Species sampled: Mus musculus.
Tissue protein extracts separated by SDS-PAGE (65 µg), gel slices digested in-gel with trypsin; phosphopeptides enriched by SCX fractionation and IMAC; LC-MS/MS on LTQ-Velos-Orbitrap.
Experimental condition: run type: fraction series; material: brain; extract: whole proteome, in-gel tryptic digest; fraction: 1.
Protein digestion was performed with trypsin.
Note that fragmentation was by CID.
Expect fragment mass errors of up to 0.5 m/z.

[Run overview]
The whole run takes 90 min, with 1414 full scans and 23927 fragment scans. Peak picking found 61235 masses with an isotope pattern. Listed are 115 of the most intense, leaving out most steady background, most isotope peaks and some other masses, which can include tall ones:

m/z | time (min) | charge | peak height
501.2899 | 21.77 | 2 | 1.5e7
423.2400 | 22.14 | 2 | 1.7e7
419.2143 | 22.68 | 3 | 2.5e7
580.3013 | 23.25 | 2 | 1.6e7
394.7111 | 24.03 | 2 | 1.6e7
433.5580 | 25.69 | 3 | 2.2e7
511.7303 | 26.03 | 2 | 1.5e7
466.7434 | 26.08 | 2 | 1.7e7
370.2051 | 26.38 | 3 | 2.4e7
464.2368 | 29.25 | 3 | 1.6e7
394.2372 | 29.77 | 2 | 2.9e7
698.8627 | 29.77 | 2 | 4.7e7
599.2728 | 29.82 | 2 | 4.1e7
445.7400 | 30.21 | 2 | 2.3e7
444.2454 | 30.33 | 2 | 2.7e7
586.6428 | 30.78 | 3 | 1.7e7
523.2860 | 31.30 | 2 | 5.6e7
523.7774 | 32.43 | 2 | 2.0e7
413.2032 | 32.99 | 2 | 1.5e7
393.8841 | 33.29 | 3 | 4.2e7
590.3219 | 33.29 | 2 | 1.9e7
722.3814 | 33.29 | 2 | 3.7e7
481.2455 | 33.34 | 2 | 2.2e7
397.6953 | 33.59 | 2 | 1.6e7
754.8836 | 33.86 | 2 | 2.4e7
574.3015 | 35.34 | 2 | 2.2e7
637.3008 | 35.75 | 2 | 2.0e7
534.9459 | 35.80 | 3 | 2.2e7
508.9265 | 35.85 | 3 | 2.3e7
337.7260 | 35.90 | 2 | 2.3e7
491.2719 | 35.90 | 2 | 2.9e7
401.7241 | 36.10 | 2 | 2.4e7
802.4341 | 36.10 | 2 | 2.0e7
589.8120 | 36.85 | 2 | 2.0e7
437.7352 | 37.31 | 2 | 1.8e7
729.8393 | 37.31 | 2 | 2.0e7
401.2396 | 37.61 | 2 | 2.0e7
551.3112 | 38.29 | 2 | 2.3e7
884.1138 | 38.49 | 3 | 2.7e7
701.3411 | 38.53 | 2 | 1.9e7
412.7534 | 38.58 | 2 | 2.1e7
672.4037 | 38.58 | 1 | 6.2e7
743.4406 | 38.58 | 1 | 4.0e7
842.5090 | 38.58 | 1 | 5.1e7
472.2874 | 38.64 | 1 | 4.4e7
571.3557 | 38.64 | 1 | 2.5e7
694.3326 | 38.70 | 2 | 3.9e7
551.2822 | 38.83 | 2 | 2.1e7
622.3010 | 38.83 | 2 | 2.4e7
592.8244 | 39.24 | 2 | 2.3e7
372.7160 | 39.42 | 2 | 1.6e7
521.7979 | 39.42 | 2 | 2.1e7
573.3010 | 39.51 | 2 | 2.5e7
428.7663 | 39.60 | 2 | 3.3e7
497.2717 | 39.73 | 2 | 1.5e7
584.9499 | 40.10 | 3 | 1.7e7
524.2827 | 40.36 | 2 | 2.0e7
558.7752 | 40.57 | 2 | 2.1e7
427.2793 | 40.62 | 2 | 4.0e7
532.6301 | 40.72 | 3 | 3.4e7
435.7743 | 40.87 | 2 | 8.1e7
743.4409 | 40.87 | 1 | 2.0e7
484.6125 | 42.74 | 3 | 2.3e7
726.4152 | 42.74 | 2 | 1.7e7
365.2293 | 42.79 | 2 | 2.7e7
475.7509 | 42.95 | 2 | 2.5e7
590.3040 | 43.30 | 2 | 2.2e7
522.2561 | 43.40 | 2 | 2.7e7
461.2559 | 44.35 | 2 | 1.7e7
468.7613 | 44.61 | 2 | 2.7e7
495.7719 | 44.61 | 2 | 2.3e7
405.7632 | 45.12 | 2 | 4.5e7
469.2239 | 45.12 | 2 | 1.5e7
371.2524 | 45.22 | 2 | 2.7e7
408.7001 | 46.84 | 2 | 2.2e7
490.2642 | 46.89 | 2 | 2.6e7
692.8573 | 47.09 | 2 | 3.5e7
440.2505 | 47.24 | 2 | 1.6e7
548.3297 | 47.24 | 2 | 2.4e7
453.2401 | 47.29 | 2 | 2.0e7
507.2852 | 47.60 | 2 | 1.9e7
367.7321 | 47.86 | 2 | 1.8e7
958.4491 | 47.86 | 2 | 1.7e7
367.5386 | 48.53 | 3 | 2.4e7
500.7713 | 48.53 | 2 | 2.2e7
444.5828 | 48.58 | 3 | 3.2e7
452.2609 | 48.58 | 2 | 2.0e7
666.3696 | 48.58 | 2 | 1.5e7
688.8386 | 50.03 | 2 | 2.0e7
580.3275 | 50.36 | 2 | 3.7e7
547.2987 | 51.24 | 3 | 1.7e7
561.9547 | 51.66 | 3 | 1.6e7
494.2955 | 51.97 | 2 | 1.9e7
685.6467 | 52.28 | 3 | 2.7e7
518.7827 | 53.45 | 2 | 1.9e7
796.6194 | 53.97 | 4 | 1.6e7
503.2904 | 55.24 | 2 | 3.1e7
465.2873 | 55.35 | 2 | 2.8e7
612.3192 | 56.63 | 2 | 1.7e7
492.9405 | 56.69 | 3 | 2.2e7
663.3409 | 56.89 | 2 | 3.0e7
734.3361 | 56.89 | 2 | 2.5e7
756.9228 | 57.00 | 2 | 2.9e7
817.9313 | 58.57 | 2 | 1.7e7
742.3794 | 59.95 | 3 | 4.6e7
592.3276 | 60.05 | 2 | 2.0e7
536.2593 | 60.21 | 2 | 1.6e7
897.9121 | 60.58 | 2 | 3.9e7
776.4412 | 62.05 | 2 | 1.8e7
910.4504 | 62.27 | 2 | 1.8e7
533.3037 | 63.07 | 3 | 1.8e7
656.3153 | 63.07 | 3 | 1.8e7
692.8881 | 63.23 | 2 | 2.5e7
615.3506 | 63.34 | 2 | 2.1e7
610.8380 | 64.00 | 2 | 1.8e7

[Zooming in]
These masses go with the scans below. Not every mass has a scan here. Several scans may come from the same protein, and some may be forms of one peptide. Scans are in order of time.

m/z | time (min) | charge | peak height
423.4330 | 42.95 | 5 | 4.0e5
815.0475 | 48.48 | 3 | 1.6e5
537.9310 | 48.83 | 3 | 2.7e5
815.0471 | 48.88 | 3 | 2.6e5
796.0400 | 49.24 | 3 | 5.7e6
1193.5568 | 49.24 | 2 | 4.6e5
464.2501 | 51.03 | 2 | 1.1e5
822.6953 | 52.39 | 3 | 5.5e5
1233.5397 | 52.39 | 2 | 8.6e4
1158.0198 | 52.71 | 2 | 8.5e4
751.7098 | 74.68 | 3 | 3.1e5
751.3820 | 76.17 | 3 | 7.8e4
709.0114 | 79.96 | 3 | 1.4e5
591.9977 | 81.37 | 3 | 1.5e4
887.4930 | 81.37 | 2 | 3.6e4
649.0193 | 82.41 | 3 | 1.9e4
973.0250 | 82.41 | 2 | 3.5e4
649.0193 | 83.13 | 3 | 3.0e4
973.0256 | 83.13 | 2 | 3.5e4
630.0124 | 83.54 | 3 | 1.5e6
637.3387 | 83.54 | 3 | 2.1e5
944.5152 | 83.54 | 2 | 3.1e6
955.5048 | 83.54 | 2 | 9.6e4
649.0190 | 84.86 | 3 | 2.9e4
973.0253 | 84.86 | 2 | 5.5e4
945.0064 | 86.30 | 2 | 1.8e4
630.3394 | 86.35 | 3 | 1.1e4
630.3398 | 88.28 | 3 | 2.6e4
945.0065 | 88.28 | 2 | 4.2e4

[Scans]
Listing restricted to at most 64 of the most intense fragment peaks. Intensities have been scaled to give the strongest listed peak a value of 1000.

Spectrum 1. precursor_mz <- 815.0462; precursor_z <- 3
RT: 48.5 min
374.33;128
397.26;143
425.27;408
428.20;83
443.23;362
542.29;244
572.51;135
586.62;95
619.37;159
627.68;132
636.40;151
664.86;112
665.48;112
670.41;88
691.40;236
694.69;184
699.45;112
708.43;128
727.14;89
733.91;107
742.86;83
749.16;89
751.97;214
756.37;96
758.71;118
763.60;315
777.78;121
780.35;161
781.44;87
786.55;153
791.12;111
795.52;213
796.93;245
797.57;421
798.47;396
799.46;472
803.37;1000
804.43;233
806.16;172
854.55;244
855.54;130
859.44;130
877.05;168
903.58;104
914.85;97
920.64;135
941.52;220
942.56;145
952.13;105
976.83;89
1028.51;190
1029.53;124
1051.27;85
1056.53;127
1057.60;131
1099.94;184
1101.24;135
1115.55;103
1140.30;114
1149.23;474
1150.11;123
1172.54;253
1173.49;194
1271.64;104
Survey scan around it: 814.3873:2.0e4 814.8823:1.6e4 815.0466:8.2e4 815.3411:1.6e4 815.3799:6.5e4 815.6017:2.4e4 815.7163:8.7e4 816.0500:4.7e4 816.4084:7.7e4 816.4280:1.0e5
Fragment ions:
| m/z | ion |
|---|---|
| 691.40 | y5+ |
| 854.55 | y6+ +Y |
| 941.52 | y7+ +S |
| 1028.51 | y8+ +S |
| 1115.55 | y9+ +S |
| 1172.54 | y10+ +G |
| 694.69 | y12++ +SQ |
| 758.71 | y13++ +Q |
| 952.13 | y16++ +EEE |
| 428.20 | b4+ |
| 670.41 | b6+ +LE |
| 799.46 | b7+ +E |
| 1056.53 | b9+ +EQ |
| 572.51 | b10++ +S |
| 1271.64 | b11+ +Q |
| 636.40 | b11++ |
| 664.86 | b12++ +G |
| 708.43 | b13++ +S |
| 751.97 | b14++ +S |
| 795.52 | b15++ +S |
| 877.05 | b16++ +Y |
| 920.64 | b17++ +S |
| 1149.23 | b20++ +D[+57.0215]WV |
| 786.55 | b15-H2O++ |
| 855.54 | y6+ M+1 |
| 942.56 | y7+ M+1 |
| 1029.53 | y8+ M+1 |
| 1173.49 | y10+ M+1 |
Suggested sequence: KVAELEEEQSQGSSSYSD[+57.0215]WVK, favoured
Protein: Microtubule-associated protein 1A (Map1a, Q9QYR6), if the peptide is right

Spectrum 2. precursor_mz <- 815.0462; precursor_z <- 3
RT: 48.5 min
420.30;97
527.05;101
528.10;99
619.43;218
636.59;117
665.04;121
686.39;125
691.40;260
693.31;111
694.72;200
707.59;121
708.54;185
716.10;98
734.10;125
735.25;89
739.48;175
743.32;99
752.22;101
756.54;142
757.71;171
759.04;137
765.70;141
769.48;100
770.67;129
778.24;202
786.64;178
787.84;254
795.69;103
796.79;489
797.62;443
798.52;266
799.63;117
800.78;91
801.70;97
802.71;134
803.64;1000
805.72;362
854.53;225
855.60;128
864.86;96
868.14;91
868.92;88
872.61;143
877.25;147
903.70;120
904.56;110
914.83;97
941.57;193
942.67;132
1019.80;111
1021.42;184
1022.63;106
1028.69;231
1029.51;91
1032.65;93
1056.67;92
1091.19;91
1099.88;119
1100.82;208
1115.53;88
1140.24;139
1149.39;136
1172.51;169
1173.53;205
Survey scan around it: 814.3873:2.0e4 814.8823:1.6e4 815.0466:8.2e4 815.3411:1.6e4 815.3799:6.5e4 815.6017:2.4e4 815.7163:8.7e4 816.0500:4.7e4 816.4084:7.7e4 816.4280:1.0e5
Fragment ions:
| m/z | ion |
|---|---|
| 691.40 | y5+ |
| 854.53 | y6+ +Y |
| 941.57 | y7+ +S |
| 1115.53 | y9+ +SS |
| 1056.67 | b9+ |
| 636.59 | b11++ +SQ |
| 665.04 | b12++ +G |
| 708.54 | b13++ +S |
| 752.22 | b14++ +S |
| 795.69 | b15++ +S |
| 877.25 | b16++ +Y |
| 1028.69 | y8+ or a9+ |
| 1149.39 | b20++ or y20-H2O++ |
| 855.60 | y6+ M+1 |
| 942.67 | y7+ M+1 |
Suggested sequence: KVAELEEEQSQGSSSYSD[+57.0215]WVK, favoured
Protein: Microtubule-associated protein 1A (Map1a, Q9QYR6), if the peptide is right

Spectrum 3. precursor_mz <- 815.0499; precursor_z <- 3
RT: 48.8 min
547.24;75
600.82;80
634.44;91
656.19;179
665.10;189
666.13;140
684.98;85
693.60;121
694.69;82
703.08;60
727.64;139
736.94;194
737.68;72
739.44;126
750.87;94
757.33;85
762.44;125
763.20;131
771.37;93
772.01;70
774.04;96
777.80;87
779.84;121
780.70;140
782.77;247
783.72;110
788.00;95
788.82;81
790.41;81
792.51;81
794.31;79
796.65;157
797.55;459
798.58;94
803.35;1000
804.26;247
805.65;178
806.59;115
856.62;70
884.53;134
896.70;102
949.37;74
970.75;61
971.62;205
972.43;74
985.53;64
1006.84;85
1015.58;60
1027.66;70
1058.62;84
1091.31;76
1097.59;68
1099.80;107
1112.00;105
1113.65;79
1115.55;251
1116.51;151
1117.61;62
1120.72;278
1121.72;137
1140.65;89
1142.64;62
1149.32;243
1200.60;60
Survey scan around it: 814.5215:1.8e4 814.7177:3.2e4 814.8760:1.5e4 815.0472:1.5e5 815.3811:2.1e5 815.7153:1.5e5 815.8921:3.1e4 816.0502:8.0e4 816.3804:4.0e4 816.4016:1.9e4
Fragment ions:
| m/z | ion |
|---|---|
| 634.44 | y5+ |
| 797.55 | y6+ +Y |
| 884.53 | y7+ +S |
| 971.62 | y8+ +S |
| 1058.62 | y9+ +S |
| 1115.55 | y10+ +G |
| 856.62 | b7+ |
| 985.53 | b8+ +E |
| 1113.65 | b9+ +Q |
| 1200.60 | b10+ +S |
| 665.10 | b11++ +Q |
| 693.60 | b12++ +G |
| 736.94 | b13++ +S |
| 780.70 | b14++ +S |
| 1006.84 | b18++ |
| 1097.59 | y10-H2O+ |
| 896.70 | b16-H2O++ |
| 1099.80 | b19++ or y19-H2O++ |
| 1149.32 | b20++ or y20-H2O++ |
| 798.58 | y6+ M+1 |
| 972.43 | y8+ M+1 |
| 1116.51 | y10+ M+1 |
Suggested sequence: KVAELE[+57.0215]EEQSQGSSSYSDWVK, outside chance; KVAE[+57.0215]LEEEQSQGSSSYSDWVK, outside chance; [+57.0215]-KVAELEEEQSQGSSSYSDWVK, outside chance; K[+57.0215]VAELEEEQSQGSSSYSDWVK, outside chance
Protein: Microtubule-associated protein 1A (Map1a, Q9QYR6), if the peptide is right

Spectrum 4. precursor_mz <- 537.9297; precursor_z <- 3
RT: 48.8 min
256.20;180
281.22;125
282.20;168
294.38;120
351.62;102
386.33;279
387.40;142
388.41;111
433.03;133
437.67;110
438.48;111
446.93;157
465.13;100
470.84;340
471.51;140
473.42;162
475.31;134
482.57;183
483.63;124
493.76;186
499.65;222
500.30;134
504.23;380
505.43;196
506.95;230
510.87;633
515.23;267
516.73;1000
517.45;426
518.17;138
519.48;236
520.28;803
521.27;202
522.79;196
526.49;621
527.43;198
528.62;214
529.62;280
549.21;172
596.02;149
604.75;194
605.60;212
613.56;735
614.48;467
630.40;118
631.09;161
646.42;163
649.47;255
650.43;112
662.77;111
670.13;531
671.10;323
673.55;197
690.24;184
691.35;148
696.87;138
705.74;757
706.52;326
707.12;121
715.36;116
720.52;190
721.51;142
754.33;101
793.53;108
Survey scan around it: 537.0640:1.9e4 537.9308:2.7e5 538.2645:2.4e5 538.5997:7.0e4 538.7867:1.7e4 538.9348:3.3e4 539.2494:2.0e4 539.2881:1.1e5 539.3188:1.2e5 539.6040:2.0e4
Fragment ions: none
Suggested sequence: unassigned

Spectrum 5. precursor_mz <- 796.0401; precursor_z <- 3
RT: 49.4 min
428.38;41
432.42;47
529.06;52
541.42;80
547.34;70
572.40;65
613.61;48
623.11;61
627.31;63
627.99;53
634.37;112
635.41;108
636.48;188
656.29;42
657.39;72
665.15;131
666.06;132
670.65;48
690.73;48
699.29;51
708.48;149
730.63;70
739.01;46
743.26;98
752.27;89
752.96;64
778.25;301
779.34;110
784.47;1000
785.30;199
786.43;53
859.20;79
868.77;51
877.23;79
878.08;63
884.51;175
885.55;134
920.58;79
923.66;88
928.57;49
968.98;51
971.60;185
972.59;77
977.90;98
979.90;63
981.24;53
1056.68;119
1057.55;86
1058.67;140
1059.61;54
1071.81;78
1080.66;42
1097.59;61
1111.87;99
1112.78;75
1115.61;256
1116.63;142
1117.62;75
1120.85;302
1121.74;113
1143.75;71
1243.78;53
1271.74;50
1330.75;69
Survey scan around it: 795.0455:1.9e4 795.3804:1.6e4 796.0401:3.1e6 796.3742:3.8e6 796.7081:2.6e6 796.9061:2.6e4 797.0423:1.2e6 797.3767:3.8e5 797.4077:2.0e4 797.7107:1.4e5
Fragment ions:
| m/z | ion |
|---|---|
| 432.42 | y3+ +WVK |
| 547.34 | y4+ +D |
| 634.37 | y5+ +S |
| 884.51 | y7+ +SY |
| 971.60 | y8+ +S |
| 1058.67 | y9+ +S |
| 1115.61 | y10+ +G |
| 1330.75 | y12+ +SQ |
| 666.06 | y12++ |
| 859.20 | y15++ +EEQ |
| 923.66 | y16++ +E |
| 428.38 | b4+ |
| 541.42 | b5+ +L |
| 928.57 | b8+ +EEE |
| 1056.68 | b9+ +Q |
| 1143.75 | b10+ +S |
| 572.40 | b10++ |
| 1271.74 | b11+ +Q |
| 636.48 | b11++ |
| 665.15 | b12++ +G |
| 708.48 | b13++ +S |
| 752.27 | b14++ +S |
| 877.23 | b16++ +SY |
| 920.58 | b17++ +S |
| 977.90 | b18++ +D |
| 1120.85 | b20++ +WV |
| 1097.59 | y10-H2O+ |
| 1111.87 | b20-H2O++ |
| 972.59 | y8+ M+1 |
| 1057.55 | b9+ M+1 |
| 1059.61 | y9+ M+1 |
| 1116.63 | y10+ M+1 |
Suggested sequence: KVAELEEEQSQGSSSYSDWVK, secure
Protein: Microtubule-associated protein 1A (Map1a, Q9QYR6)

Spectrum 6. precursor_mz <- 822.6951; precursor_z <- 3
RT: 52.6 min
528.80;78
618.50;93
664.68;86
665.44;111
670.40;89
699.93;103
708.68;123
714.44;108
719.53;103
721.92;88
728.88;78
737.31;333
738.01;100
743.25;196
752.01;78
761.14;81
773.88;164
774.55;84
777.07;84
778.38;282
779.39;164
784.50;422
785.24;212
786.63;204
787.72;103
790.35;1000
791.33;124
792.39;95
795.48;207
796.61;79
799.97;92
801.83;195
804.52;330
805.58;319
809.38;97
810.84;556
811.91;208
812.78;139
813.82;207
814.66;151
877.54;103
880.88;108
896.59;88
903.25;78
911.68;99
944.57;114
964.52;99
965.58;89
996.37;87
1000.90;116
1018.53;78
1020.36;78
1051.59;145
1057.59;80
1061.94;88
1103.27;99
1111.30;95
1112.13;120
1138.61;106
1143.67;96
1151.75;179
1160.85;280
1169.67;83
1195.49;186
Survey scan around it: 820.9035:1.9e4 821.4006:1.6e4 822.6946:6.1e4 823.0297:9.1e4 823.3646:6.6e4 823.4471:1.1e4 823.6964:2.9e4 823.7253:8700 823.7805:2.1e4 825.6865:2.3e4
Compared with scan 5, this peptide measures about 79.96 Da heavier. The peaks in common include scan 5's b10+, b13++ and b14++. Shifted by that mass: scan 5's y5+ to 714.44, y7+ to 964.52, y8+ to 1051.59, y9+ to 1138.61, y10+ to 1195.49.
Fragment ions:
| m/z | ion |
|---|---|
| 714.44 | y5+ |
| 964.52 | y7+ +SY |
| 1051.59 | y8+ +S |
| 1138.61 | y9+ +S |
| 1195.49 | y10+ +G |
| 1020.36 | y17++ |
| 1169.67 | y20++ +VAE |
| 670.40 | b6+ |
| 528.80 | b9++ +EEQ |
| 1143.67 | b10+ +S |
| 708.68 | b13++ +QGS |
| 752.01 | b14++ +S |
| 795.48 | b15++ +S |
| 1061.94 | b19-H3PO4++ |
| 790.35 | prec-H3PO4+++ |
Suggested sequence: KVAELEEEQSQGSSSYS[+79.9663]DWVK, probable
Protein: Microtubule-associated protein 1A (Map1a, Q9QYR6)

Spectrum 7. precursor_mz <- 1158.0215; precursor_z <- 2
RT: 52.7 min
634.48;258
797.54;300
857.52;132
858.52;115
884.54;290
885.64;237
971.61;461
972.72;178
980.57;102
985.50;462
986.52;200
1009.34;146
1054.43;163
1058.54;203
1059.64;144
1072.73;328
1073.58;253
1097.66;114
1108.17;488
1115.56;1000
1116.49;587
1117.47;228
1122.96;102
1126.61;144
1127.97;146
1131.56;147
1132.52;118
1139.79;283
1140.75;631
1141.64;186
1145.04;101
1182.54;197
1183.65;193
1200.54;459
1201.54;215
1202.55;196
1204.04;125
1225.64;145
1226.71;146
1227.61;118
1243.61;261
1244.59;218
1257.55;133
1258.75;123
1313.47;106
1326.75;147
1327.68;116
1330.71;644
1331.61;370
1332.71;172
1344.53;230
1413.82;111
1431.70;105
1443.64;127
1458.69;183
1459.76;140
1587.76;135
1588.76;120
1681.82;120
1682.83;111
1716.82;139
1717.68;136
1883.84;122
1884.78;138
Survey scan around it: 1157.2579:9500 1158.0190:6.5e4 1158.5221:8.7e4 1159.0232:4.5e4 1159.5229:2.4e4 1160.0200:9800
Fragment ions:
| m/z | ion |
|---|---|
| 634.48 | y5+ |
| 797.54 | y6+ +Y |
| 884.54 | y7+ +S |
| 971.61 | y8+ +S |
| 1058.54 | y9+ +S |
| 1115.56 | y10+ +G |
| 1243.61 | y11+ +Q |
| 1330.71 | y12+ +S |
| 1458.69 | y13+ +Q |
| 1587.76 | y14+ +E |
| 1716.82 | y15+ +E |
| 857.52 | b7+ |
| 985.50 | b8+ +Q |
| 1072.73 | b9+ +S |
| 1200.54 | b10+ +Q |
| 1257.55 | b11+ +G |
| 1344.53 | b12+ +S |
| 1431.70 | b13+ +S |
| 1681.82 | b15+ +SY |
| 1883.84 | b17+ +SD |
| 1097.66 | y10-H2O+ |
| 1225.64 | y11-H2O+ |
| 1226.71 | y11-NH3+ |
| 1054.43 | b9-H2O+ |
| 1182.54 | b10-H2O+ |
| 1326.75 | b12-H2O+ |
| 1413.82 | b13-H2O+ |
| 972.72 | y8+ M+1 |
| 986.52 | b8+ M+1 |
| 1059.64 | y9+ M+1 |
| 1073.58 | b9+ M+1 |
| 1116.49 | y10+ M+1 |
| 1201.54 | b10+ M+1 |
| 1227.61 | y11-NH3+ M+1 |
| 1244.59 | y11+ M+1 |
| 1258.75 | b11+ M+1 |
| 1331.61 | y12+ M+1 |
| 1459.76 | y13+ M+1 |
| 1588.76 | y14+ M+1 |
| 1682.83 | b15+ M+1 |
| 1717.68 | y15+ M+1 |
| 1884.78 | b17+ M+1 |
Suggested sequence: VAELE[+57.0215]EEQSQGSSSYSDWVK, outside chance; VAE[+57.0215]LEEEQSQGSSSYSDWVK, outside chance; [+57.0215]-VAELEEEQSQGSSSYSDWVK, outside chance
Protein: Microtubule-associated protein 1A (Map1a, Q9QYR6), if the peptide is right

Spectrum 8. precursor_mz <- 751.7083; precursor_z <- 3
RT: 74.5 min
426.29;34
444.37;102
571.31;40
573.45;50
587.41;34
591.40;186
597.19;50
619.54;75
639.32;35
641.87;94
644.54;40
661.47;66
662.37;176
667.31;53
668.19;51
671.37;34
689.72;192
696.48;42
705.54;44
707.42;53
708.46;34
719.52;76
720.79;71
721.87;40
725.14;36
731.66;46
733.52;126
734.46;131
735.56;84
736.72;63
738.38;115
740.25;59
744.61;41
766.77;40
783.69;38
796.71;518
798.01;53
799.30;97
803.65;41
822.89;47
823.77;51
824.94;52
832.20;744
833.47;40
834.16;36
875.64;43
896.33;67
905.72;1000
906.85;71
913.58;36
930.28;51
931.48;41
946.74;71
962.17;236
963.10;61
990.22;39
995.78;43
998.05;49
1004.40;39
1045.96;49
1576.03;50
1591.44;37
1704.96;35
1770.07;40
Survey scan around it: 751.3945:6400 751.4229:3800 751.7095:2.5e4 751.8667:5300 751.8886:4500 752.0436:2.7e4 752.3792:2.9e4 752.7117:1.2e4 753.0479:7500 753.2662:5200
Fragment ions:
| m/z | ion |
|---|---|
| 619.54 | y6+ |
| 734.46 | y7+ +D |
| 833.47 | y8+ +V |
| 946.74 | y9+ +L |
| 587.41 | y11++ +NI |
| 689.72 | y13++ +GF |
| 796.71 | y15++ +VN[+0.9840] |
| 832.20 | y16++ +A |
| 905.72 | y17++ +F |
| 962.17 | y18++ +L |
| 641.87 | y18+++ |
| 444.37 | b5+ |
| 591.40 | b6+ +F |
| 662.37 | b7+ +A |
| 426.29 | b5-H2O+ |
| 573.45 | b6-H2O+ |
| 733.52 | a8+ |
Suggested sequence: GDSALFAVN[+0.9840]GFNILVDGGSDRK, uncertain; GDSALFAVNGFN[+0.9840]ILVDGGSDRK, uncertain
Protein: Microtubule-associated protein 1A (Map1a, Q9QYR6), if the peptide is right

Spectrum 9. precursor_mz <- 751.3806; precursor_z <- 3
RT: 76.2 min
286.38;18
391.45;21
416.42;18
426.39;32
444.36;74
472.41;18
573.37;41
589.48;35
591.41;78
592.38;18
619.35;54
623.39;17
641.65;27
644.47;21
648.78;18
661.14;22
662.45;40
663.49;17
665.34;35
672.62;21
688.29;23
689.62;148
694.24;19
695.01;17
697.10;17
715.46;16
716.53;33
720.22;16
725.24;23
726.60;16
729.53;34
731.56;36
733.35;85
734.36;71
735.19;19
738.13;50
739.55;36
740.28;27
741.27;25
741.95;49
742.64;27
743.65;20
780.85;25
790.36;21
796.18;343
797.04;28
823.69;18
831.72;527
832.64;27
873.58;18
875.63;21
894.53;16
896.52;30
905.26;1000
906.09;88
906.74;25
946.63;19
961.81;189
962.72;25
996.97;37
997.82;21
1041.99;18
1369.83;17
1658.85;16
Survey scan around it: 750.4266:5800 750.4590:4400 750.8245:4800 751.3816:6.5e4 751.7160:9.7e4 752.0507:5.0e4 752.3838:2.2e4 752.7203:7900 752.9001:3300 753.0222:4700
Fragment ions:
| m/z | ion |
|---|---|
| 619.35 | y6+ |
| 946.63 | y9+ +LVD |
| 661.14 | y12++ +FNI |
| 689.62 | y13++ +G |
| 796.18 | y15++ +VN |
| 831.72 | y16++ +A |
| 905.26 | y17++ +F |
| 961.81 | y18++ +L |
| 444.36 | b5+ |
| 591.41 | b6+ +F |
| 662.45 | b7+ +A |
| 875.63 | b9+ +VN |
| 716.53 | y7-H2O+ |
| 426.39 | b5-H2O+ |
| 573.37 | b6-H2O+ |
| 644.47 | b7-H2O+ |
| 733.35 | a8+ |
| 592.38 | b6+ M+1 |
| 663.49 | b7+ M+1 |
Suggested sequence: GDSALFAVNGFNILVDGGSDRK, probable
Protein: Microtubule-associated protein 1A (Map1a, Q9QYR6)

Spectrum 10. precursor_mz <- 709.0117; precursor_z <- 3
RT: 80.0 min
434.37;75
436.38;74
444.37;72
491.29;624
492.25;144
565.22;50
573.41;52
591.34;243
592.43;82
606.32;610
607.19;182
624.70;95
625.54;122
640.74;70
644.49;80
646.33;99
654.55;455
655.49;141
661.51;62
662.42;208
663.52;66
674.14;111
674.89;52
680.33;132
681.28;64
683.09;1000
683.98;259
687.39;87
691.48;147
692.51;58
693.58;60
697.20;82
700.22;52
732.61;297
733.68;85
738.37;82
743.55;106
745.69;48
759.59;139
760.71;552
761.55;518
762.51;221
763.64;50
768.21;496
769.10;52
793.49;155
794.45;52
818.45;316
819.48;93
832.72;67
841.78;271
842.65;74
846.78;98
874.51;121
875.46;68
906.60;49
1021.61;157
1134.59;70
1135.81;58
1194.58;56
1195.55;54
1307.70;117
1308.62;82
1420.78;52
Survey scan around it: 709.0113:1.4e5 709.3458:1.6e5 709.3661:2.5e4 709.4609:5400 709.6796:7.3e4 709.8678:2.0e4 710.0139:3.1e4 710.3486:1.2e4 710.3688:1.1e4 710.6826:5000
Relative to scan 9, this peptide measures about 127.11 Da lighter. The peaks in common include scan 9's b5+, b6+ and b7+. Moved by the same mass, divided by the ion's charge: that scan's y15++ to 732.61 (y14++ here), y16++ to 768.21 (y15++ here), y17++ to 841.78 (y16++ here).
Fragment ions:
| m/z | ion |
|---|---|
| 434.37 | y4+ |
| 491.29 | y5+ +G |
| 606.32 | y6+ +D |
| 818.45 | y8+ +LV |
| 683.09 | y13++ |
| 732.61 | y14++ +V |
| 768.21 | y15++ +A |
| 841.78 | y16++ +F |
| 444.37 | b5+ |
| 591.34 | b6+ +F |
| 662.42 | b7+ +A |
| 1194.58 | b12+ |
| 1307.70 | b13+ +I |
| 654.55 | b13++ |
| 1420.78 | b14+ +L |
| 760.71 | b15++ +V |
| 846.78 | b17++ +DG |
| 687.39 | y7-H2O+ |
| 573.41 | b6-H2O+ |
| 492.25 | y5+ M+1 |
| 592.43 | b6+ M+1 |
| 607.19 | y6+ M+1 |
| 663.52 | b7+ M+1 |
| 819.48 | y8+ M+1 |
| 1308.62 | b13+ M+1 |
Suggested sequence: GDSALFAVNGFN[+0.9840]ILVDGGSDR, uncertain; GDSALFAVN[+0.9840]GFNILVDGGSDR, uncertain
Protein: Microtubule-associated protein 1A (Map1a, Q9QYR6)

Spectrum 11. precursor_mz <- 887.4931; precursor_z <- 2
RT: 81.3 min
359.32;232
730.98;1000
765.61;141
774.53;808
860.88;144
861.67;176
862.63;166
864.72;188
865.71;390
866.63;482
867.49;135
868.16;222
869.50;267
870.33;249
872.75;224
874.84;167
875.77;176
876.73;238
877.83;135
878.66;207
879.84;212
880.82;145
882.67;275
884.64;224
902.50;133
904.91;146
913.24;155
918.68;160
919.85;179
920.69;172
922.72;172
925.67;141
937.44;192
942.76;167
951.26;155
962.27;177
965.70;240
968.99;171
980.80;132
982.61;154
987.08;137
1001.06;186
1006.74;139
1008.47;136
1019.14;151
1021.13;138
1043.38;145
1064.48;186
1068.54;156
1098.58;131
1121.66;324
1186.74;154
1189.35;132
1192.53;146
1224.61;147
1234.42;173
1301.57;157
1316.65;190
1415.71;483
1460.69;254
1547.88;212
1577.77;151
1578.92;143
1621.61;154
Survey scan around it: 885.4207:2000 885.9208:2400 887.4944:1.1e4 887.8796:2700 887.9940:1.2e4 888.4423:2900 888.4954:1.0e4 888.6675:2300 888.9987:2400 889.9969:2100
Fragment ions:
| m/z | ion |
|---|---|
| 359.32 | y3+ +PDK |
| 866.63 | y7+ |
| 965.70 | y8+ +V |
| 1064.48 | y9+ +V |
| 1121.66 | y10+ +G |
| 1460.69 | y13+ +PEL |
| 730.98 | y13++ |
| 1547.88 | y14+ +S |
| 774.53 | y14++ |
| 1316.65 | b12+ |
| 1415.71 | b13+ +V |
| 878.66 | prec-H2O++ |
| 867.49 | y7+ M+1 |
Suggested sequence: LISPELGVVFFNVPDK, secure
Protein: Microtubule-associated protein 1A (Map1a, Q9QYR6)

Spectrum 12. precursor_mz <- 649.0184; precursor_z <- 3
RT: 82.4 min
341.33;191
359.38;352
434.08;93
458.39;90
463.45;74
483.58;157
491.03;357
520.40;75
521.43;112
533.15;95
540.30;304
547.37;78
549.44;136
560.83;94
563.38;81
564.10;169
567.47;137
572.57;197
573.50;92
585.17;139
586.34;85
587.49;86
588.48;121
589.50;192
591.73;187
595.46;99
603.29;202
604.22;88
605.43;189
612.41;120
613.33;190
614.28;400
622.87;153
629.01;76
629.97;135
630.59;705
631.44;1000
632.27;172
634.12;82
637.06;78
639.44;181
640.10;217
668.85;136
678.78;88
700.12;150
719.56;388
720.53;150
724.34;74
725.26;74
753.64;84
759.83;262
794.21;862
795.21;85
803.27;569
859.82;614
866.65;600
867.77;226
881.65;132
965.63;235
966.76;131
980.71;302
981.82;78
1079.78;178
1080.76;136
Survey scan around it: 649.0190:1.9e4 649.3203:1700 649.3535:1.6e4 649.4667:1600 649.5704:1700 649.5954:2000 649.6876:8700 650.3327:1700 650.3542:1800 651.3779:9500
Compared with scan 11, this peptide measures about 171.06 Da heavier. Shared peaks include that scan's y3+, y7+ and y8+. Shifted by that mass, divided by the ion's charge: scan 11's y14++ to 859.82 (y15++ here).
Fragment ions:
| m/z | ion |
|---|---|
| 359.38 | y3+ +PDK |
| 458.39 | y4+ +V |
| 572.57 | y5+ +N |
| 719.56 | y6+ +F |
| 866.65 | y7+ +F |
| 434.08 | y7++ |
| 965.63 | y8+ +V |
| 483.58 | y8++ |
| 533.15 | y9++ +V |
| 759.83 | y13++ |
| 803.27 | y14++ +S |
| 859.82 | y15++ +I |
| 341.33 | b3+ +NLI |
| 881.65 | b8+ |
| 980.71 | b9+ +V |
| 491.03 | b9++ |
| 1079.78 | b10+ +V |
| 540.30 | b10++ |
| 614.28 | b11++ +F |
| 794.21 | b14++ +FNV |
| 573.50 | y5+ M+1 |
| 720.53 | y6+ M+1 |
| 867.77 | y7+ M+1 |
| 966.76 | y8+ M+1 |
| 981.82 | b9+ M+1 |
| 1080.76 | b10+ M+1 |
Suggested sequence: NLISPE[+57.0215]LGVVFFNVPDK, favoured
Protein: Microtubule-associated protein 1A (Map1a, Q9QYR6), if the peptide is right

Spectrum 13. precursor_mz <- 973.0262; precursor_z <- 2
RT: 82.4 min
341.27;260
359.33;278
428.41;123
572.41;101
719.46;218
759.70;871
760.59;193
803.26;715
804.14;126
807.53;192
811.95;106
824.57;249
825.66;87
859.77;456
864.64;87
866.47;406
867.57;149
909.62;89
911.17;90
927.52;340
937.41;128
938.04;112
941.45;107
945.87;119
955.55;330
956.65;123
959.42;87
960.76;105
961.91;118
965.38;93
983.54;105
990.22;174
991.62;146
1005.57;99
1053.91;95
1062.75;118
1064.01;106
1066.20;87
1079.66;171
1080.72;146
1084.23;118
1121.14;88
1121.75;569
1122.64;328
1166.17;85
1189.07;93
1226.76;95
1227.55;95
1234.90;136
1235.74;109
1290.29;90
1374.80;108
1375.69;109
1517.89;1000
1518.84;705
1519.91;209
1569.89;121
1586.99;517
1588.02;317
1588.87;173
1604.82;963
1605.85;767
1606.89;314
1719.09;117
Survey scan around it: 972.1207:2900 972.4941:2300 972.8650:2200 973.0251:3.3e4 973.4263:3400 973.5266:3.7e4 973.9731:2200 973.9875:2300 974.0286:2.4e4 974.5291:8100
Against scan 11, the neutral mass is about 171.07 Da heavier. Recurring here: that scan's y3+, y7+ and y10+. Moved by the same mass, divided by the ion's charge: that scan's b13+ to 1586.99 (b14+ here), y14++ to 859.77 (y15++ here).
Fragment ions:
| m/z | ion |
|---|---|
| 359.33 | y3+ +PDK |
| 572.41 | y5+ +NV |
| 719.46 | y6+ +F |
| 866.47 | y7+ +F |
| 1121.75 | y10+ +GVV |
| 1234.90 | y11+ +L |
| 1517.89 | y13+ +PE[+57.0215] |
| 759.70 | y13++ |
| 1604.82 | y14+ +S |
| 803.26 | y14++ |
| 859.77 | y15++ +I |
| 341.27 | b3+ +NLI |
| 428.41 | b4+ +S |
| 824.57 | b7+ +PE[+57.0215]L |
| 1079.66 | b10+ +GVV |
| 1226.76 | b11+ +F |
| 1586.99 | b14+ +FNV |
| 807.53 | b7-NH3+ |
| 1062.75 | b10-NH3+ |
| 1569.89 | b14-NH3+ |
| 825.66 | b7+ M+1 |
| 867.57 | y7+ M+1 |
| 1080.72 | b10+ M+1 |
| 1122.64 | y10+ M+1 |
| 1235.74 | y11+ M+1 |
| 1518.84 | y13+ M+1 |
| 1588.02 | b14+ M+1 |
| 1605.85 | y14+ M+1 |
Suggested sequence: NLISPE[+57.0215]LGVVFFNVPDK, favoured
Protein: Microtubule-associated protein 1A (Map1a, Q9QYR6), if the peptide is right

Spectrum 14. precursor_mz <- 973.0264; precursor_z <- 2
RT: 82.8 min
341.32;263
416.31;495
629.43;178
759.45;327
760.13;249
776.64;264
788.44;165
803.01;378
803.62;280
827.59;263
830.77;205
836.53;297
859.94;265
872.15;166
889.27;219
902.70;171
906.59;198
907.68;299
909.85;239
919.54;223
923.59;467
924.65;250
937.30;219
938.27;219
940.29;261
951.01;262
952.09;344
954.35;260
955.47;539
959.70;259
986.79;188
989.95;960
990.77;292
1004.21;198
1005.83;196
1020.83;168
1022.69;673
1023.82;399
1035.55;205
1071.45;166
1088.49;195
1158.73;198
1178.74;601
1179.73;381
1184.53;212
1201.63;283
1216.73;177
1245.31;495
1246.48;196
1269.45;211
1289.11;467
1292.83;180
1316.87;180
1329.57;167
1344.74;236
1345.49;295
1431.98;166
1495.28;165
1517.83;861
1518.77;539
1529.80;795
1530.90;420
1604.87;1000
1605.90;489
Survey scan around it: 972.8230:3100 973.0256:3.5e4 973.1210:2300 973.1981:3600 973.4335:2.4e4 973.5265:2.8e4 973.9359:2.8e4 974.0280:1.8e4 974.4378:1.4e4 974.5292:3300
Fragment ions:
| m/z | ion |
|---|---|
| 416.31 | y3+ +PD[+57.0215]K |
| 629.43 | y5+ +NV |
| 1178.74 | y10+ |
| 1517.83 | y13+ +PEL |
| 1604.87 | y14+ +S |
| 803.01 | y14++ |
| 341.32 | b3+ +NLI |
| 1316.87 | b12+ |
| 1529.80 | b14+ +NV |
| 906.59 | b9-NH3+ |
| 759.45 | y13++ or y6-NH3+ |
| 923.59 | y7+ or b9+ |
| 1022.69 | y8+ or b10+ |
| 1179.73 | y10+ M+1 |
| 1518.77 | y13+ M+1 |
| 1530.90 | b14+ M+1 |
| 1605.90 | y14+ M+1 |
Suggested sequence: NLISPELGVVFFNVPD[+57.0215]K, favoured
Protein: Microtubule-associated protein 1A (Map1a, Q9QYR6), if the peptide is right

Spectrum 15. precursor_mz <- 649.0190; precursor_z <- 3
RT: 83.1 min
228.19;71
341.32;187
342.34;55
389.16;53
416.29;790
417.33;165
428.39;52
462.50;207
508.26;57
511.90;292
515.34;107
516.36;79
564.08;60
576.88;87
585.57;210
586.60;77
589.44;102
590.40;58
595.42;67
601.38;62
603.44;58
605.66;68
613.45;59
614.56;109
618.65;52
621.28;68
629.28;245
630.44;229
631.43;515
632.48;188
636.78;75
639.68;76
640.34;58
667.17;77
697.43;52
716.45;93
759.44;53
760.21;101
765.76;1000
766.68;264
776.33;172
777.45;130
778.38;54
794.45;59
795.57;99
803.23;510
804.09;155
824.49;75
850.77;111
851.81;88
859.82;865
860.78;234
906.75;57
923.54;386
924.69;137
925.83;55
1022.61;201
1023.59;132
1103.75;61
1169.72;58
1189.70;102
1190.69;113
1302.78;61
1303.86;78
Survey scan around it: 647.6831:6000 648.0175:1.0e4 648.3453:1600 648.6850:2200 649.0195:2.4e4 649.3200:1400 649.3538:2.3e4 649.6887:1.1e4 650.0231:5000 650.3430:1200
Fragment ions:
| m/z | ion |
|---|---|
| 416.29 | y3+ +PD[+57.0215]K |
| 515.34 | y4+ +V |
| 629.28 | y5+ +N |
| 776.33 | y6+ +F |
| 923.54 | y7+ +F |
| 803.23 | y14++ |
| 859.82 | y15++ +I |
| 228.19 | b2+ +NL |
| 341.32 | b3+ +I |
| 428.39 | b4+ +S |
| 824.49 | b8+ |
| 1169.72 | b11+ +VVF |
| 585.57 | b11++ |
| 765.76 | b14++ +FNV |
| 508.26 | b5-NH3+ |
| 462.50 | b9++ or y7++ |
| 511.90 | y8++ or b10++ |
| 1022.61 | y8+ or b10+ |
| 417.33 | y3+ M+1 |
| 924.69 | y7+ M+1 |
Suggested sequence: NLISPELGVVFFNVPD[+57.0215]K, favoured
Protein: Microtubule-associated protein 1A (Map1a, Q9QYR6), if the peptide is right

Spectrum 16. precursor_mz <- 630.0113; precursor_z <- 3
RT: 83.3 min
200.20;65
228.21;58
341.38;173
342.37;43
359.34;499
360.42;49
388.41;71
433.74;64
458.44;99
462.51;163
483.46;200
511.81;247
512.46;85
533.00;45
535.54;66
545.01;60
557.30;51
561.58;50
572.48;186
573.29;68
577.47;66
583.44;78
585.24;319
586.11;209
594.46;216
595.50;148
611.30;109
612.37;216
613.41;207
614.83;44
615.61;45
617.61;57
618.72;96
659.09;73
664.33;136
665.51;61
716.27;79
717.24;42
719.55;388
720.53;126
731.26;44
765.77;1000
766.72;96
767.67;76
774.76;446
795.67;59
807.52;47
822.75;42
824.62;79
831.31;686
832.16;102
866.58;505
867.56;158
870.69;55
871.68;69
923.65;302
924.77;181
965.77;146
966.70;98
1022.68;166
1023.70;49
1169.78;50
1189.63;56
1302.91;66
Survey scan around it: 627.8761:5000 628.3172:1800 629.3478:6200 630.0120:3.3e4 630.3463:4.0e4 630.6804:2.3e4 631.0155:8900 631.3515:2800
Compared with scan 11, this peptide measures about 114.04 Da heavier. The peaks in common include scan 11's y3+, y7+, y8+, y13++ and y14++.
Fragment ions:
| m/z | ion |
|---|---|
| 359.34 | y3+ +PDK |
| 458.44 | y4+ +V |
| 572.48 | y5+ +N |
| 719.55 | y6+ +F |
| 866.58 | y7+ +F |
| 965.77 | y8+ +V |
| 483.46 | y8++ |
| 533.00 | y9++ +V |
| 561.58 | y10++ +G |
| 731.26 | y13++ +PEL |
| 774.76 | y14++ +S |
| 831.31 | y15++ +I |
| 228.21 | b2+ +NL |
| 341.38 | b3+ +I |
| 824.62 | b8+ |
| 923.65 | b9+ +V |
| 462.51 | b9++ |
| 1022.68 | b10+ +V |
| 511.81 | b10++ |
| 1169.78 | b11+ +F |
| 585.24 | b11++ |
| 659.09 | b12++ +F |
| 716.27 | b13++ +N |
| 765.77 | b14++ +V |
| 871.68 | b16++ +PD |
| 807.52 | b8-NH3+ |
| 200.20 | a2+ |
| 573.29 | y5+ M+1 |
| 720.53 | y6+ M+1 |
| 867.56 | y7+ M+1 |
| 924.77 | b9+ M+1 |
| 966.70 | y8+ M+1 |
| 1023.70 | b10+ M+1 |
Suggested sequence: NLISPELGVVFFNVPDK, secure
Protein: Microtubule-associated protein 1A (Map1a, Q9QYR6)

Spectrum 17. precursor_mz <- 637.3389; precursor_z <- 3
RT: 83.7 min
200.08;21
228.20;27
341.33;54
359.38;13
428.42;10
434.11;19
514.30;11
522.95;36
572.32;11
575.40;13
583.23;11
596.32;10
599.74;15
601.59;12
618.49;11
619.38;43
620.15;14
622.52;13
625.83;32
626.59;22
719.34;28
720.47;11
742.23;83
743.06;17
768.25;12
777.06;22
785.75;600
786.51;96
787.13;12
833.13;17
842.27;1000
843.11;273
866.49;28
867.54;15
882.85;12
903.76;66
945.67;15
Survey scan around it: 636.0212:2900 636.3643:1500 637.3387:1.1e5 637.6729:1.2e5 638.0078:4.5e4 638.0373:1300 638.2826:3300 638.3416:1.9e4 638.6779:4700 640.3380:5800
Against scan 16, this peptide measures about 21.98 Da heavier. Recurring here: that scan's b2+, y6+ and y7+. Shifted by that mass, divided by the ion's charge: that scan's b10++ to 522.95, y13++ to 742.23, y14++ to 785.75, y15++ to 842.27.
Fragment ions:
| m/z | ion |
|---|---|
| 719.34 | y6+ |
| 866.49 | y7+ +F |
| 742.23 | y13++ |
| 785.75 | y14++ +S |
| 842.27 | y15++ +I |
| 228.20 | b2+ +NL |
| 522.95 | b10++ |
| 200.08 | a2+ |
| 720.47 | y6+ M+1 |
| 867.54 | y7+ M+1 |
Suggested sequence: NLISPELGVVFFNVPDK with a sodium ion in place of a proton (+21.982 Da) (unlocalised), probable
Protein: Microtubule-associated protein 1A (Map1a, Q9QYR6)

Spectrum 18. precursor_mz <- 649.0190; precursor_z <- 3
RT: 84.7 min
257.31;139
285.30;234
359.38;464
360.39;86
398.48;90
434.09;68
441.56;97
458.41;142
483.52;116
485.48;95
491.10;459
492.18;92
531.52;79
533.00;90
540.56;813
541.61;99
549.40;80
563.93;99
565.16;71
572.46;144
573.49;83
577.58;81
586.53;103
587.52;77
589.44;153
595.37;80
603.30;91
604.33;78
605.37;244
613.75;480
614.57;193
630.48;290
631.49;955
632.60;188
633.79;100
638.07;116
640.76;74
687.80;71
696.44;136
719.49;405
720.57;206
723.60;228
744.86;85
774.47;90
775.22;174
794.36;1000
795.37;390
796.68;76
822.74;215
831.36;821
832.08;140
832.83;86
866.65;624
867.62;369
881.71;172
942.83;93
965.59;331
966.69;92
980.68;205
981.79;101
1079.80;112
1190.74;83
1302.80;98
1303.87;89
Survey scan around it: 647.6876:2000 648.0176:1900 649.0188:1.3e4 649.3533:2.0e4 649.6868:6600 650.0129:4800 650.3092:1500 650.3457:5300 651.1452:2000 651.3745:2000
Against scan 16, the neutral mass is about 57.02 Da heavier. Shared peaks include that scan's y5+, y6+, y7+, y8+, y8++, y9++, y14++ and y15++. Shifted by that mass, divided by the ion's charge: that scan's b2+ to 285.30, b3+ to 398.48, b8+ to 881.71, b9+ to 980.68, b9++ to 491.10.
Fragment ions:
| m/z | ion |
|---|---|
| 359.38 | y3+ +PDK |
| 458.41 | y4+ +V |
| 572.46 | y5+ +N |
| 719.49 | y6+ +F |
| 866.65 | y7+ +F |
| 434.09 | y7++ |
| 965.59 | y8+ +V |
| 483.52 | y8++ |
| 533.00 | y9++ +V |
| 774.47 | y14++ |
| 831.36 | y15++ +I |
| 285.30 | b2+ +[+57.0215]-NL |
| 398.48 | b3+ +I |
| 485.48 | b4+ +S |
| 881.71 | b8+ |
| 441.56 | b8++ |
| 980.68 | b9+ +V |
| 491.10 | b9++ |
| 1079.80 | b10+ +V |
| 540.56 | b10++ |
| 613.75 | b11++ +F |
| 687.80 | b12++ +F |
| 744.86 | b13++ +N |
| 794.36 | b14++ +V |
| 531.52 | b10-H2O++ |
| 257.31 | a2+ |
| 796.68 | a7+ |
| 360.39 | y3+ M+1 |
| 720.57 | y6+ M+1 |
| 867.62 | y7+ M+1 |
| 966.69 | y8+ M+1 |
| 981.79 | b9+ M+1 |
Suggested sequence: [+57.0215]-NLISPELGVVFFNVPDK, favoured
Protein: Microtubule-associated protein 1A (Map1a, Q9QYR6), if the peptide is right

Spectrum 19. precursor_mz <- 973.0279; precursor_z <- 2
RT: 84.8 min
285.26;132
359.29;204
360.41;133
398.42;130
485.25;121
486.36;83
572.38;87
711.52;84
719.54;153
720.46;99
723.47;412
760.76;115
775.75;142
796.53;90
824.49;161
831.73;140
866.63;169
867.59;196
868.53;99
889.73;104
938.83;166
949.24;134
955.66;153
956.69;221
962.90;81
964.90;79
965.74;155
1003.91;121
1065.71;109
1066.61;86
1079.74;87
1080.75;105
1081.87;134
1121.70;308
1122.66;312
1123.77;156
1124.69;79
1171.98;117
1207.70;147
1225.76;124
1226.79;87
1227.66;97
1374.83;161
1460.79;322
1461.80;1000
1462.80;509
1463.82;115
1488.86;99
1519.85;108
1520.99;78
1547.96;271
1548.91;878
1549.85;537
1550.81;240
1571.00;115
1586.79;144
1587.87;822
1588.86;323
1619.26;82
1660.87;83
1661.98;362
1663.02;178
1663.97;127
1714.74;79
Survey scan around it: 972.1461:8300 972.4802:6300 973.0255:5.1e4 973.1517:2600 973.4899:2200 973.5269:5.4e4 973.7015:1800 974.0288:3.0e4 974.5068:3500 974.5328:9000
Against scan 16, this peptide measures about 57.03 Da heavier. Shared peaks include that scan's y3+, y5+, y6+, y7+ and y8+. Moved by the same mass: that scan's b2+ to 285.26, b3+ to 398.42, b10+ to 1079.74.
Fragment ions:
| m/z | ion |
|---|---|
| 359.29 | y3+ +PDK |
| 572.38 | y5+ +NV |
| 719.54 | y6+ +F |
| 866.63 | y7+ +F |
| 965.74 | y8+ +V |
| 1121.70 | y10+ +GV |
| 1460.79 | y13+ +PEL |
| 1547.96 | y14+ +S |
| 1660.87 | y15+ +I |
| 285.26 | b2+ +[+57.0215]-NL |
| 398.42 | b3+ +I |
| 485.25 | b4+ +S |
| 711.52 | b6+ +PE |
| 824.49 | b7+ +L |
| 1079.74 | b10+ +GVV |
| 1586.79 | b14+ |
| 796.53 | a7+ |
| 964.90 | prec-NH3++ |
Suggested sequence: [+57.0215]-NLISPELGVVFFNVPDK, favoured
Protein: Microtubule-associated protein 1A (Map1a, Q9QYR6), if the peptide is right

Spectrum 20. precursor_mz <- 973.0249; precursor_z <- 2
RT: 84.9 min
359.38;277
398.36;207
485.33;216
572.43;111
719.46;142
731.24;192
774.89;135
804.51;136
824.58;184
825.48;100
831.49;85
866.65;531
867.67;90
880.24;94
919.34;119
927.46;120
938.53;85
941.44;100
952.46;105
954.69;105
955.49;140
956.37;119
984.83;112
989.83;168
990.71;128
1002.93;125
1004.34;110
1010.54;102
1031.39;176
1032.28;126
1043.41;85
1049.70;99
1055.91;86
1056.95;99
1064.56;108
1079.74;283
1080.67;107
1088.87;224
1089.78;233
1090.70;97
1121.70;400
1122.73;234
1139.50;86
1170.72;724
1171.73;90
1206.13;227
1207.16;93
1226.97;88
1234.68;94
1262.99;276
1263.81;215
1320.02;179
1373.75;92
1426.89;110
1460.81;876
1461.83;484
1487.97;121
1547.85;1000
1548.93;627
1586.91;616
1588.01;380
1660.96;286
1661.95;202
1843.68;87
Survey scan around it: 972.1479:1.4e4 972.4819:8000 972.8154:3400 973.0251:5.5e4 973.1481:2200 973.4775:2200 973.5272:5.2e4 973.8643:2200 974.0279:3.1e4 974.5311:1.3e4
Compared with scan 16, this peptide measures about 57.02 Da heavier. Shared peaks include scan 16's y3+, y5+, y6+, y7+ and y13++. Shifted by that mass: that scan's b3+ to 398.36, b10+ to 1079.74.
Fragment ions:
| m/z | ion |
|---|---|
| 359.38 | y3+ +PDK |
| 572.43 | y5+ +NV |
| 719.46 | y6+ +F |
| 866.65 | y7+ +F |
| 1064.56 | y9+ +VV |
| 1121.70 | y10+ +G |
| 1234.68 | y11+ +L |
| 1460.81 | y13+ +PE |
| 731.24 | y13++ |
| 1547.85 | y14+ +S |
| 1660.96 | y15+ +I |
| 398.36 | b3+ +[+57.0215]-NLI |
| 485.33 | b4+ +S |
| 824.58 | b7+ +PEL |
| 1079.74 | b10+ +GVV |
| 1373.75 | b12+ +FF |
| 1487.97 | b13+ +N |
| 1586.91 | b14+ +V |
| 825.48 | b7+ M+1 |
| 867.67 | y7+ M+1 |
| 1080.67 | b10+ M+1 |
| 1122.73 | y10+ M+1 |
| 1461.83 | y13+ M+1 |
| 1548.93 | y14+ M+1 |
| 1588.01 | b14+ M+1 |
| 1661.95 | y15+ M+1 |
Suggested sequence: [+57.0215]-NLISPELGVVFFNVPDK, favoured
Protein: Microtubule-associated protein 1A (Map1a, Q9QYR6), if the peptide is right

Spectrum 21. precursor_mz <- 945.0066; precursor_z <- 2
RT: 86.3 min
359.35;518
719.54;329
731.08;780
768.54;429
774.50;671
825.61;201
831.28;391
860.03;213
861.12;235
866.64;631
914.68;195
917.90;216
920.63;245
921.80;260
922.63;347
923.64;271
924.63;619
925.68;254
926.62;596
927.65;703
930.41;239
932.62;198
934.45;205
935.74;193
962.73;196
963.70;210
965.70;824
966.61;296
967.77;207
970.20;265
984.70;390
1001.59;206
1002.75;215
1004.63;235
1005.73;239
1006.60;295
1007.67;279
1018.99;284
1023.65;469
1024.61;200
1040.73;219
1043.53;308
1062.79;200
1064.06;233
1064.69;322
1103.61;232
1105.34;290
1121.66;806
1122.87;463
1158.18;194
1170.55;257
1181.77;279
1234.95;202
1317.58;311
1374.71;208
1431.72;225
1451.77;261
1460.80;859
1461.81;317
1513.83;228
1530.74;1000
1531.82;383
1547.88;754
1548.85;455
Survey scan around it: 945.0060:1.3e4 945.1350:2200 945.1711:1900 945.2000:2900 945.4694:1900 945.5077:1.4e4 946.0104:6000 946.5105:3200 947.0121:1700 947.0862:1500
Relative to scan 16, the neutral mass is about 0.99 Da heavier. Shared peaks include that scan's y3+, y6+, y7+, y8+, y13++, y14++ and y15++.
Fragment ions:
| m/z | ion |
|---|---|
| 359.35 | y3+ +PDK |
| 719.54 | y6+ +FNV |
| 866.64 | y7+ +F |
| 965.70 | y8+ +V |
| 1064.69 | y9+ +V |
| 1121.66 | y10+ +G |
| 1234.95 | y11+ +L |
| 1460.80 | y13+ +PE |
| 731.08 | y13++ |
| 1547.88 | y14+ +S |
| 774.50 | y14++ |
| 831.28 | y15++ +I |
| 768.54 | b7+ |
| 825.61 | b8+ +G |
| 924.63 | b9+ +V |
| 1023.65 | b10+ +V |
| 1170.55 | b11+ +F |
| 1317.58 | b12+ +F |
| 1431.72 | b13+ +N |
| 1530.74 | b14+ +V |
| 1103.61 | y10-H2O+ |
| 1005.73 | b10-H2O+ |
| 1006.60 | b10-NH3+ |
| 1513.83 | b14-NH3+ |
| 925.68 | b9+ M+1 |
| 966.61 | y8+ M+1 |
| 1024.61 | b10+ M+1 |
| 1461.81 | y13+ M+1 |
| 1531.82 | b14+ M+1 |
| 1548.85 | y14+ M+1 |
Suggested sequence: N[+0.9840]LISPELGVVFFNVPDK, probable
Protein: Microtubule-associated protein 1A (Map1a, Q9QYR6)

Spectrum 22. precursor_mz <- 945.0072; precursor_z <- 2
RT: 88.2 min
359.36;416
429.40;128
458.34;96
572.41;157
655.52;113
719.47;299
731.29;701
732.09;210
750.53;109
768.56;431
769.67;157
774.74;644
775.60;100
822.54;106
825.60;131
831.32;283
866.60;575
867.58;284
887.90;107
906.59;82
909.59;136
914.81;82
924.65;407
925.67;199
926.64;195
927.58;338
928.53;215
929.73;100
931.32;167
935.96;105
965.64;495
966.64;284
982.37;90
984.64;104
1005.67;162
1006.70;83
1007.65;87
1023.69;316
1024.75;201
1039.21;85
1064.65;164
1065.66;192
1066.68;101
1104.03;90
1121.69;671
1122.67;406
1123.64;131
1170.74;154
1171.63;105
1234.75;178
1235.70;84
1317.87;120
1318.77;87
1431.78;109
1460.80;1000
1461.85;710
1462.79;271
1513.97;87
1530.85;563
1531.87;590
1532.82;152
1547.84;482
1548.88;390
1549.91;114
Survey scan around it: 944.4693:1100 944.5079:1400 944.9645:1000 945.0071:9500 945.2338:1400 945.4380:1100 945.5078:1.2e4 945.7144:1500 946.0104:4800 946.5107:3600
The same precursor as scan 21, but 2 min later. Recurring here: that scan's y9+, y10+, y11+, y13+, y13++, y14+, y14++ and y15++.
Fragment ions:
| m/z | ion |
|---|---|
| 359.36 | y3+ +PDK |
| 458.34 | y4+ +V |
| 572.41 | y5+ +N |
| 719.47 | y6+ +F |
| 866.60 | y7+ +F |
| 965.64 | y8+ +V |
| 1064.65 | y9+ +V |
| 1121.69 | y10+ +G |
| 1234.75 | y11+ +L |
| 1460.80 | y13+ +PE |
| 731.29 | y13++ |
| 1547.84 | y14+ +S |
| 774.74 | y14++ |
| 831.32 | y15++ +I |
| 429.40 | b4+ |
| 655.52 | b6+ +PE |
| 768.56 | b7+ +L |
| 825.60 | b8+ +G |
| 924.65 | b9+ +V |
| 1023.69 | b10+ +V |
| 1170.74 | b11+ +F |
| 1317.87 | b12+ +F |
| 1431.78 | b13+ +N |
| 1530.85 | b14+ +V |
| 750.53 | b7-H2O+ |
| 906.59 | b9-H2O+ |
| 1005.67 | b10-H2O+ |
| 1513.97 | b14-NH3+ |
| 935.96 | prec-H2O++ |
| 769.67 | b7+ M+1 |
| 867.58 | y7+ M+1 |
| 925.67 | b9+ M+1 |
| 966.64 | y8+ M+1 |
| 1024.75 | b10+ M+1 |
| 1122.67 | y10+ M+1 |
| 1171.63 | b11+ M+1 |
| 1235.70 | y11+ M+1 |
| 1318.77 | b12+ M+1 |
| 1461.85 | y13+ M+1 |
| 1531.87 | b14+ M+1 |
| 1548.88 | y14+ M+1 |
Suggested sequence: N[+0.9840]LISPELGVVFFNVPDK, uncertain
Protein: Microtubule-associated protein 1A (Map1a, Q9QYR6), if the peptide is right

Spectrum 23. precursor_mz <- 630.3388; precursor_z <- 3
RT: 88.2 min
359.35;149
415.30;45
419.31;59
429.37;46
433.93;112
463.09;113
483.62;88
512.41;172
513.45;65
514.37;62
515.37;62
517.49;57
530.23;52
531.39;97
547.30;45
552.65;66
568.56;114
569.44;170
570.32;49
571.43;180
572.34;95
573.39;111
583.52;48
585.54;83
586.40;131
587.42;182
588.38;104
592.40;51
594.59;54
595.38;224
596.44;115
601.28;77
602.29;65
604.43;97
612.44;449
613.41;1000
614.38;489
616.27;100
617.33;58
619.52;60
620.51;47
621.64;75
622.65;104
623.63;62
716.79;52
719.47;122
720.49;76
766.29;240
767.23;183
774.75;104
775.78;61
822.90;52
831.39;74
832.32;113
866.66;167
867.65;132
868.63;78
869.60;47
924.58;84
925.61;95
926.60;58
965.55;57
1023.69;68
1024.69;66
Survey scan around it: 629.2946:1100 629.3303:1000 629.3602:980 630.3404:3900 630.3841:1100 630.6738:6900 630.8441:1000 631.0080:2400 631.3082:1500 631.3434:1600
Same neutral mass as scan 21, at another charge, but 2 min later. Recurring here: scan 21's b9+, b10+, y3+, y6+, y7+, y8+ and y14++.
Fragment ions:
| m/z | ion |
|---|---|
| 359.35 | y3+ +PDK |
| 719.47 | y6+ +FNV |
| 866.66 | y7+ +F |
| 433.93 | y7++ |
| 965.55 | y8+ +V |
| 483.62 | y8++ |
| 774.75 | y14++ |
| 429.37 | b4+ |
| 924.58 | b9+ |
| 463.09 | b9++ |
| 1023.69 | b10+ +V |
| 512.41 | b10++ |
Suggested sequence: N[+0.9840]LISPELGVVFFNVPDK, favoured
Protein: Microtubule-associated protein 1A (Map1a, Q9QYR6), if the peptide is right

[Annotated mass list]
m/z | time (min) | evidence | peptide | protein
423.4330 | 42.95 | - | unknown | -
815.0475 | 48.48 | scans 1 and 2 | KVAELEEEQSQGSSSYSD[+57.0215]WVK (uncertain) | Map1a, if the peptide is right
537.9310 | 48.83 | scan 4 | unknown | -
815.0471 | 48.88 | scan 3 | KVAELE[+57.0215]EEQSQGSSSYSDWVK (only a guess) | Map1a, if the peptide is right
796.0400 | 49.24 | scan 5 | KVAELEEEQSQGSSSYSDWVK | Map1a
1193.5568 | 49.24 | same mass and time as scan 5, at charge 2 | KVAELEEEQSQGSSSYSDWVK | Map1a
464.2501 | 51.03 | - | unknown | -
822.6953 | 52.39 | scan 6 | KVAELEEEQSQGSSSYS[+79.9663]DWVK | Map1a
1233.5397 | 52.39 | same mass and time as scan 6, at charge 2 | KVAELEEEQSQGSSSYS[+79.9663]DWVK | Map1a
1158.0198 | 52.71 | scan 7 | VAELE[+57.0215]EEQSQGSSSYSDWVK (only a guess) | Map1a, if the peptide is right
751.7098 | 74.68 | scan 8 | GDSALFAVN[+0.9840]GFNILVDGGSDRK (only a guess) | Map1a, if the peptide is right
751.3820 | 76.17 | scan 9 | GDSALFAVNGFNILVDGGSDRK | Map1a
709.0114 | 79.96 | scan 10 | GDSALFAVNGFN[+0.9840]ILVDGGSDR (site uncertain) | Map1a
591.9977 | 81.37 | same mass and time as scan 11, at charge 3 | LISPELGVVFFNVPDK | Map1a
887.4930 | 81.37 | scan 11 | LISPELGVVFFNVPDK | Map1a
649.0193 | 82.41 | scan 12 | NLISPE[+57.0215]LGVVFFNVPDK (uncertain) | Map1a, if the peptide is right
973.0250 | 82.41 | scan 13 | NLISPE[+57.0215]LGVVFFNVPDK (uncertain) | Map1a, if the peptide is right
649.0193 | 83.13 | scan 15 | NLISPELGVVFFNVPD[+57.0215]K (uncertain) | Map1a, if the peptide is right
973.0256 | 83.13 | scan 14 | NLISPELGVVFFNVPD[+57.0215]K (uncertain) | Map1a, if the peptide is right
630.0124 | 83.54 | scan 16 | NLISPELGVVFFNVPDK | Map1a
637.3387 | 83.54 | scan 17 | NLISPELGVVFFNVPDK and a sodium ion in place of a proton (+21.982 Da), position not fixed by the fragments | Map1a
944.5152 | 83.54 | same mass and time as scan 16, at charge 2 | NLISPELGVVFFNVPDK | Map1a
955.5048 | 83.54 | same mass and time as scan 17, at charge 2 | NLISPELGVVFFNVPDK and a sodium ion in place of a proton (+21.982 Da), position not fixed by the fragments | Map1a
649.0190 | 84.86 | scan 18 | [+57.0215]-NLISPELGVVFFNVPDK (uncertain) | Map1a, if the peptide is right
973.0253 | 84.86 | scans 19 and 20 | [+57.0215]-NLISPELGVVFFNVPDK (uncertain) | Map1a, if the peptide is right
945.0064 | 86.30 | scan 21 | N[+0.9840]LISPELGVVFFNVPDK | Map1a
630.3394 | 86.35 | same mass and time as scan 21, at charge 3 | N[+0.9840]LISPELGVVFFNVPDK | Map1a
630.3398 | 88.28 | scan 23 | N[+0.9840]LISPELGVVFFNVPDK (uncertain) | Map1a, if the peptide is right
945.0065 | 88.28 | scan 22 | N[+0.9840]LISPELGVVFFNVPDK (uncertain) | Map1a, if the peptide is right

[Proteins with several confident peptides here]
- Scans 5, 6, 9, 10, 11, 16, 17 and 21: 5 peptides of Microtubule-associated protein 1A (Map1a, Q9QYR6). These scans cover residues 48-69 and 105-142 of its 2776 residues. Scans 1, 2, 3, 7, 8, 12, 13, 14, 15, 18, 19, 20, 22 and 23 may belong here too.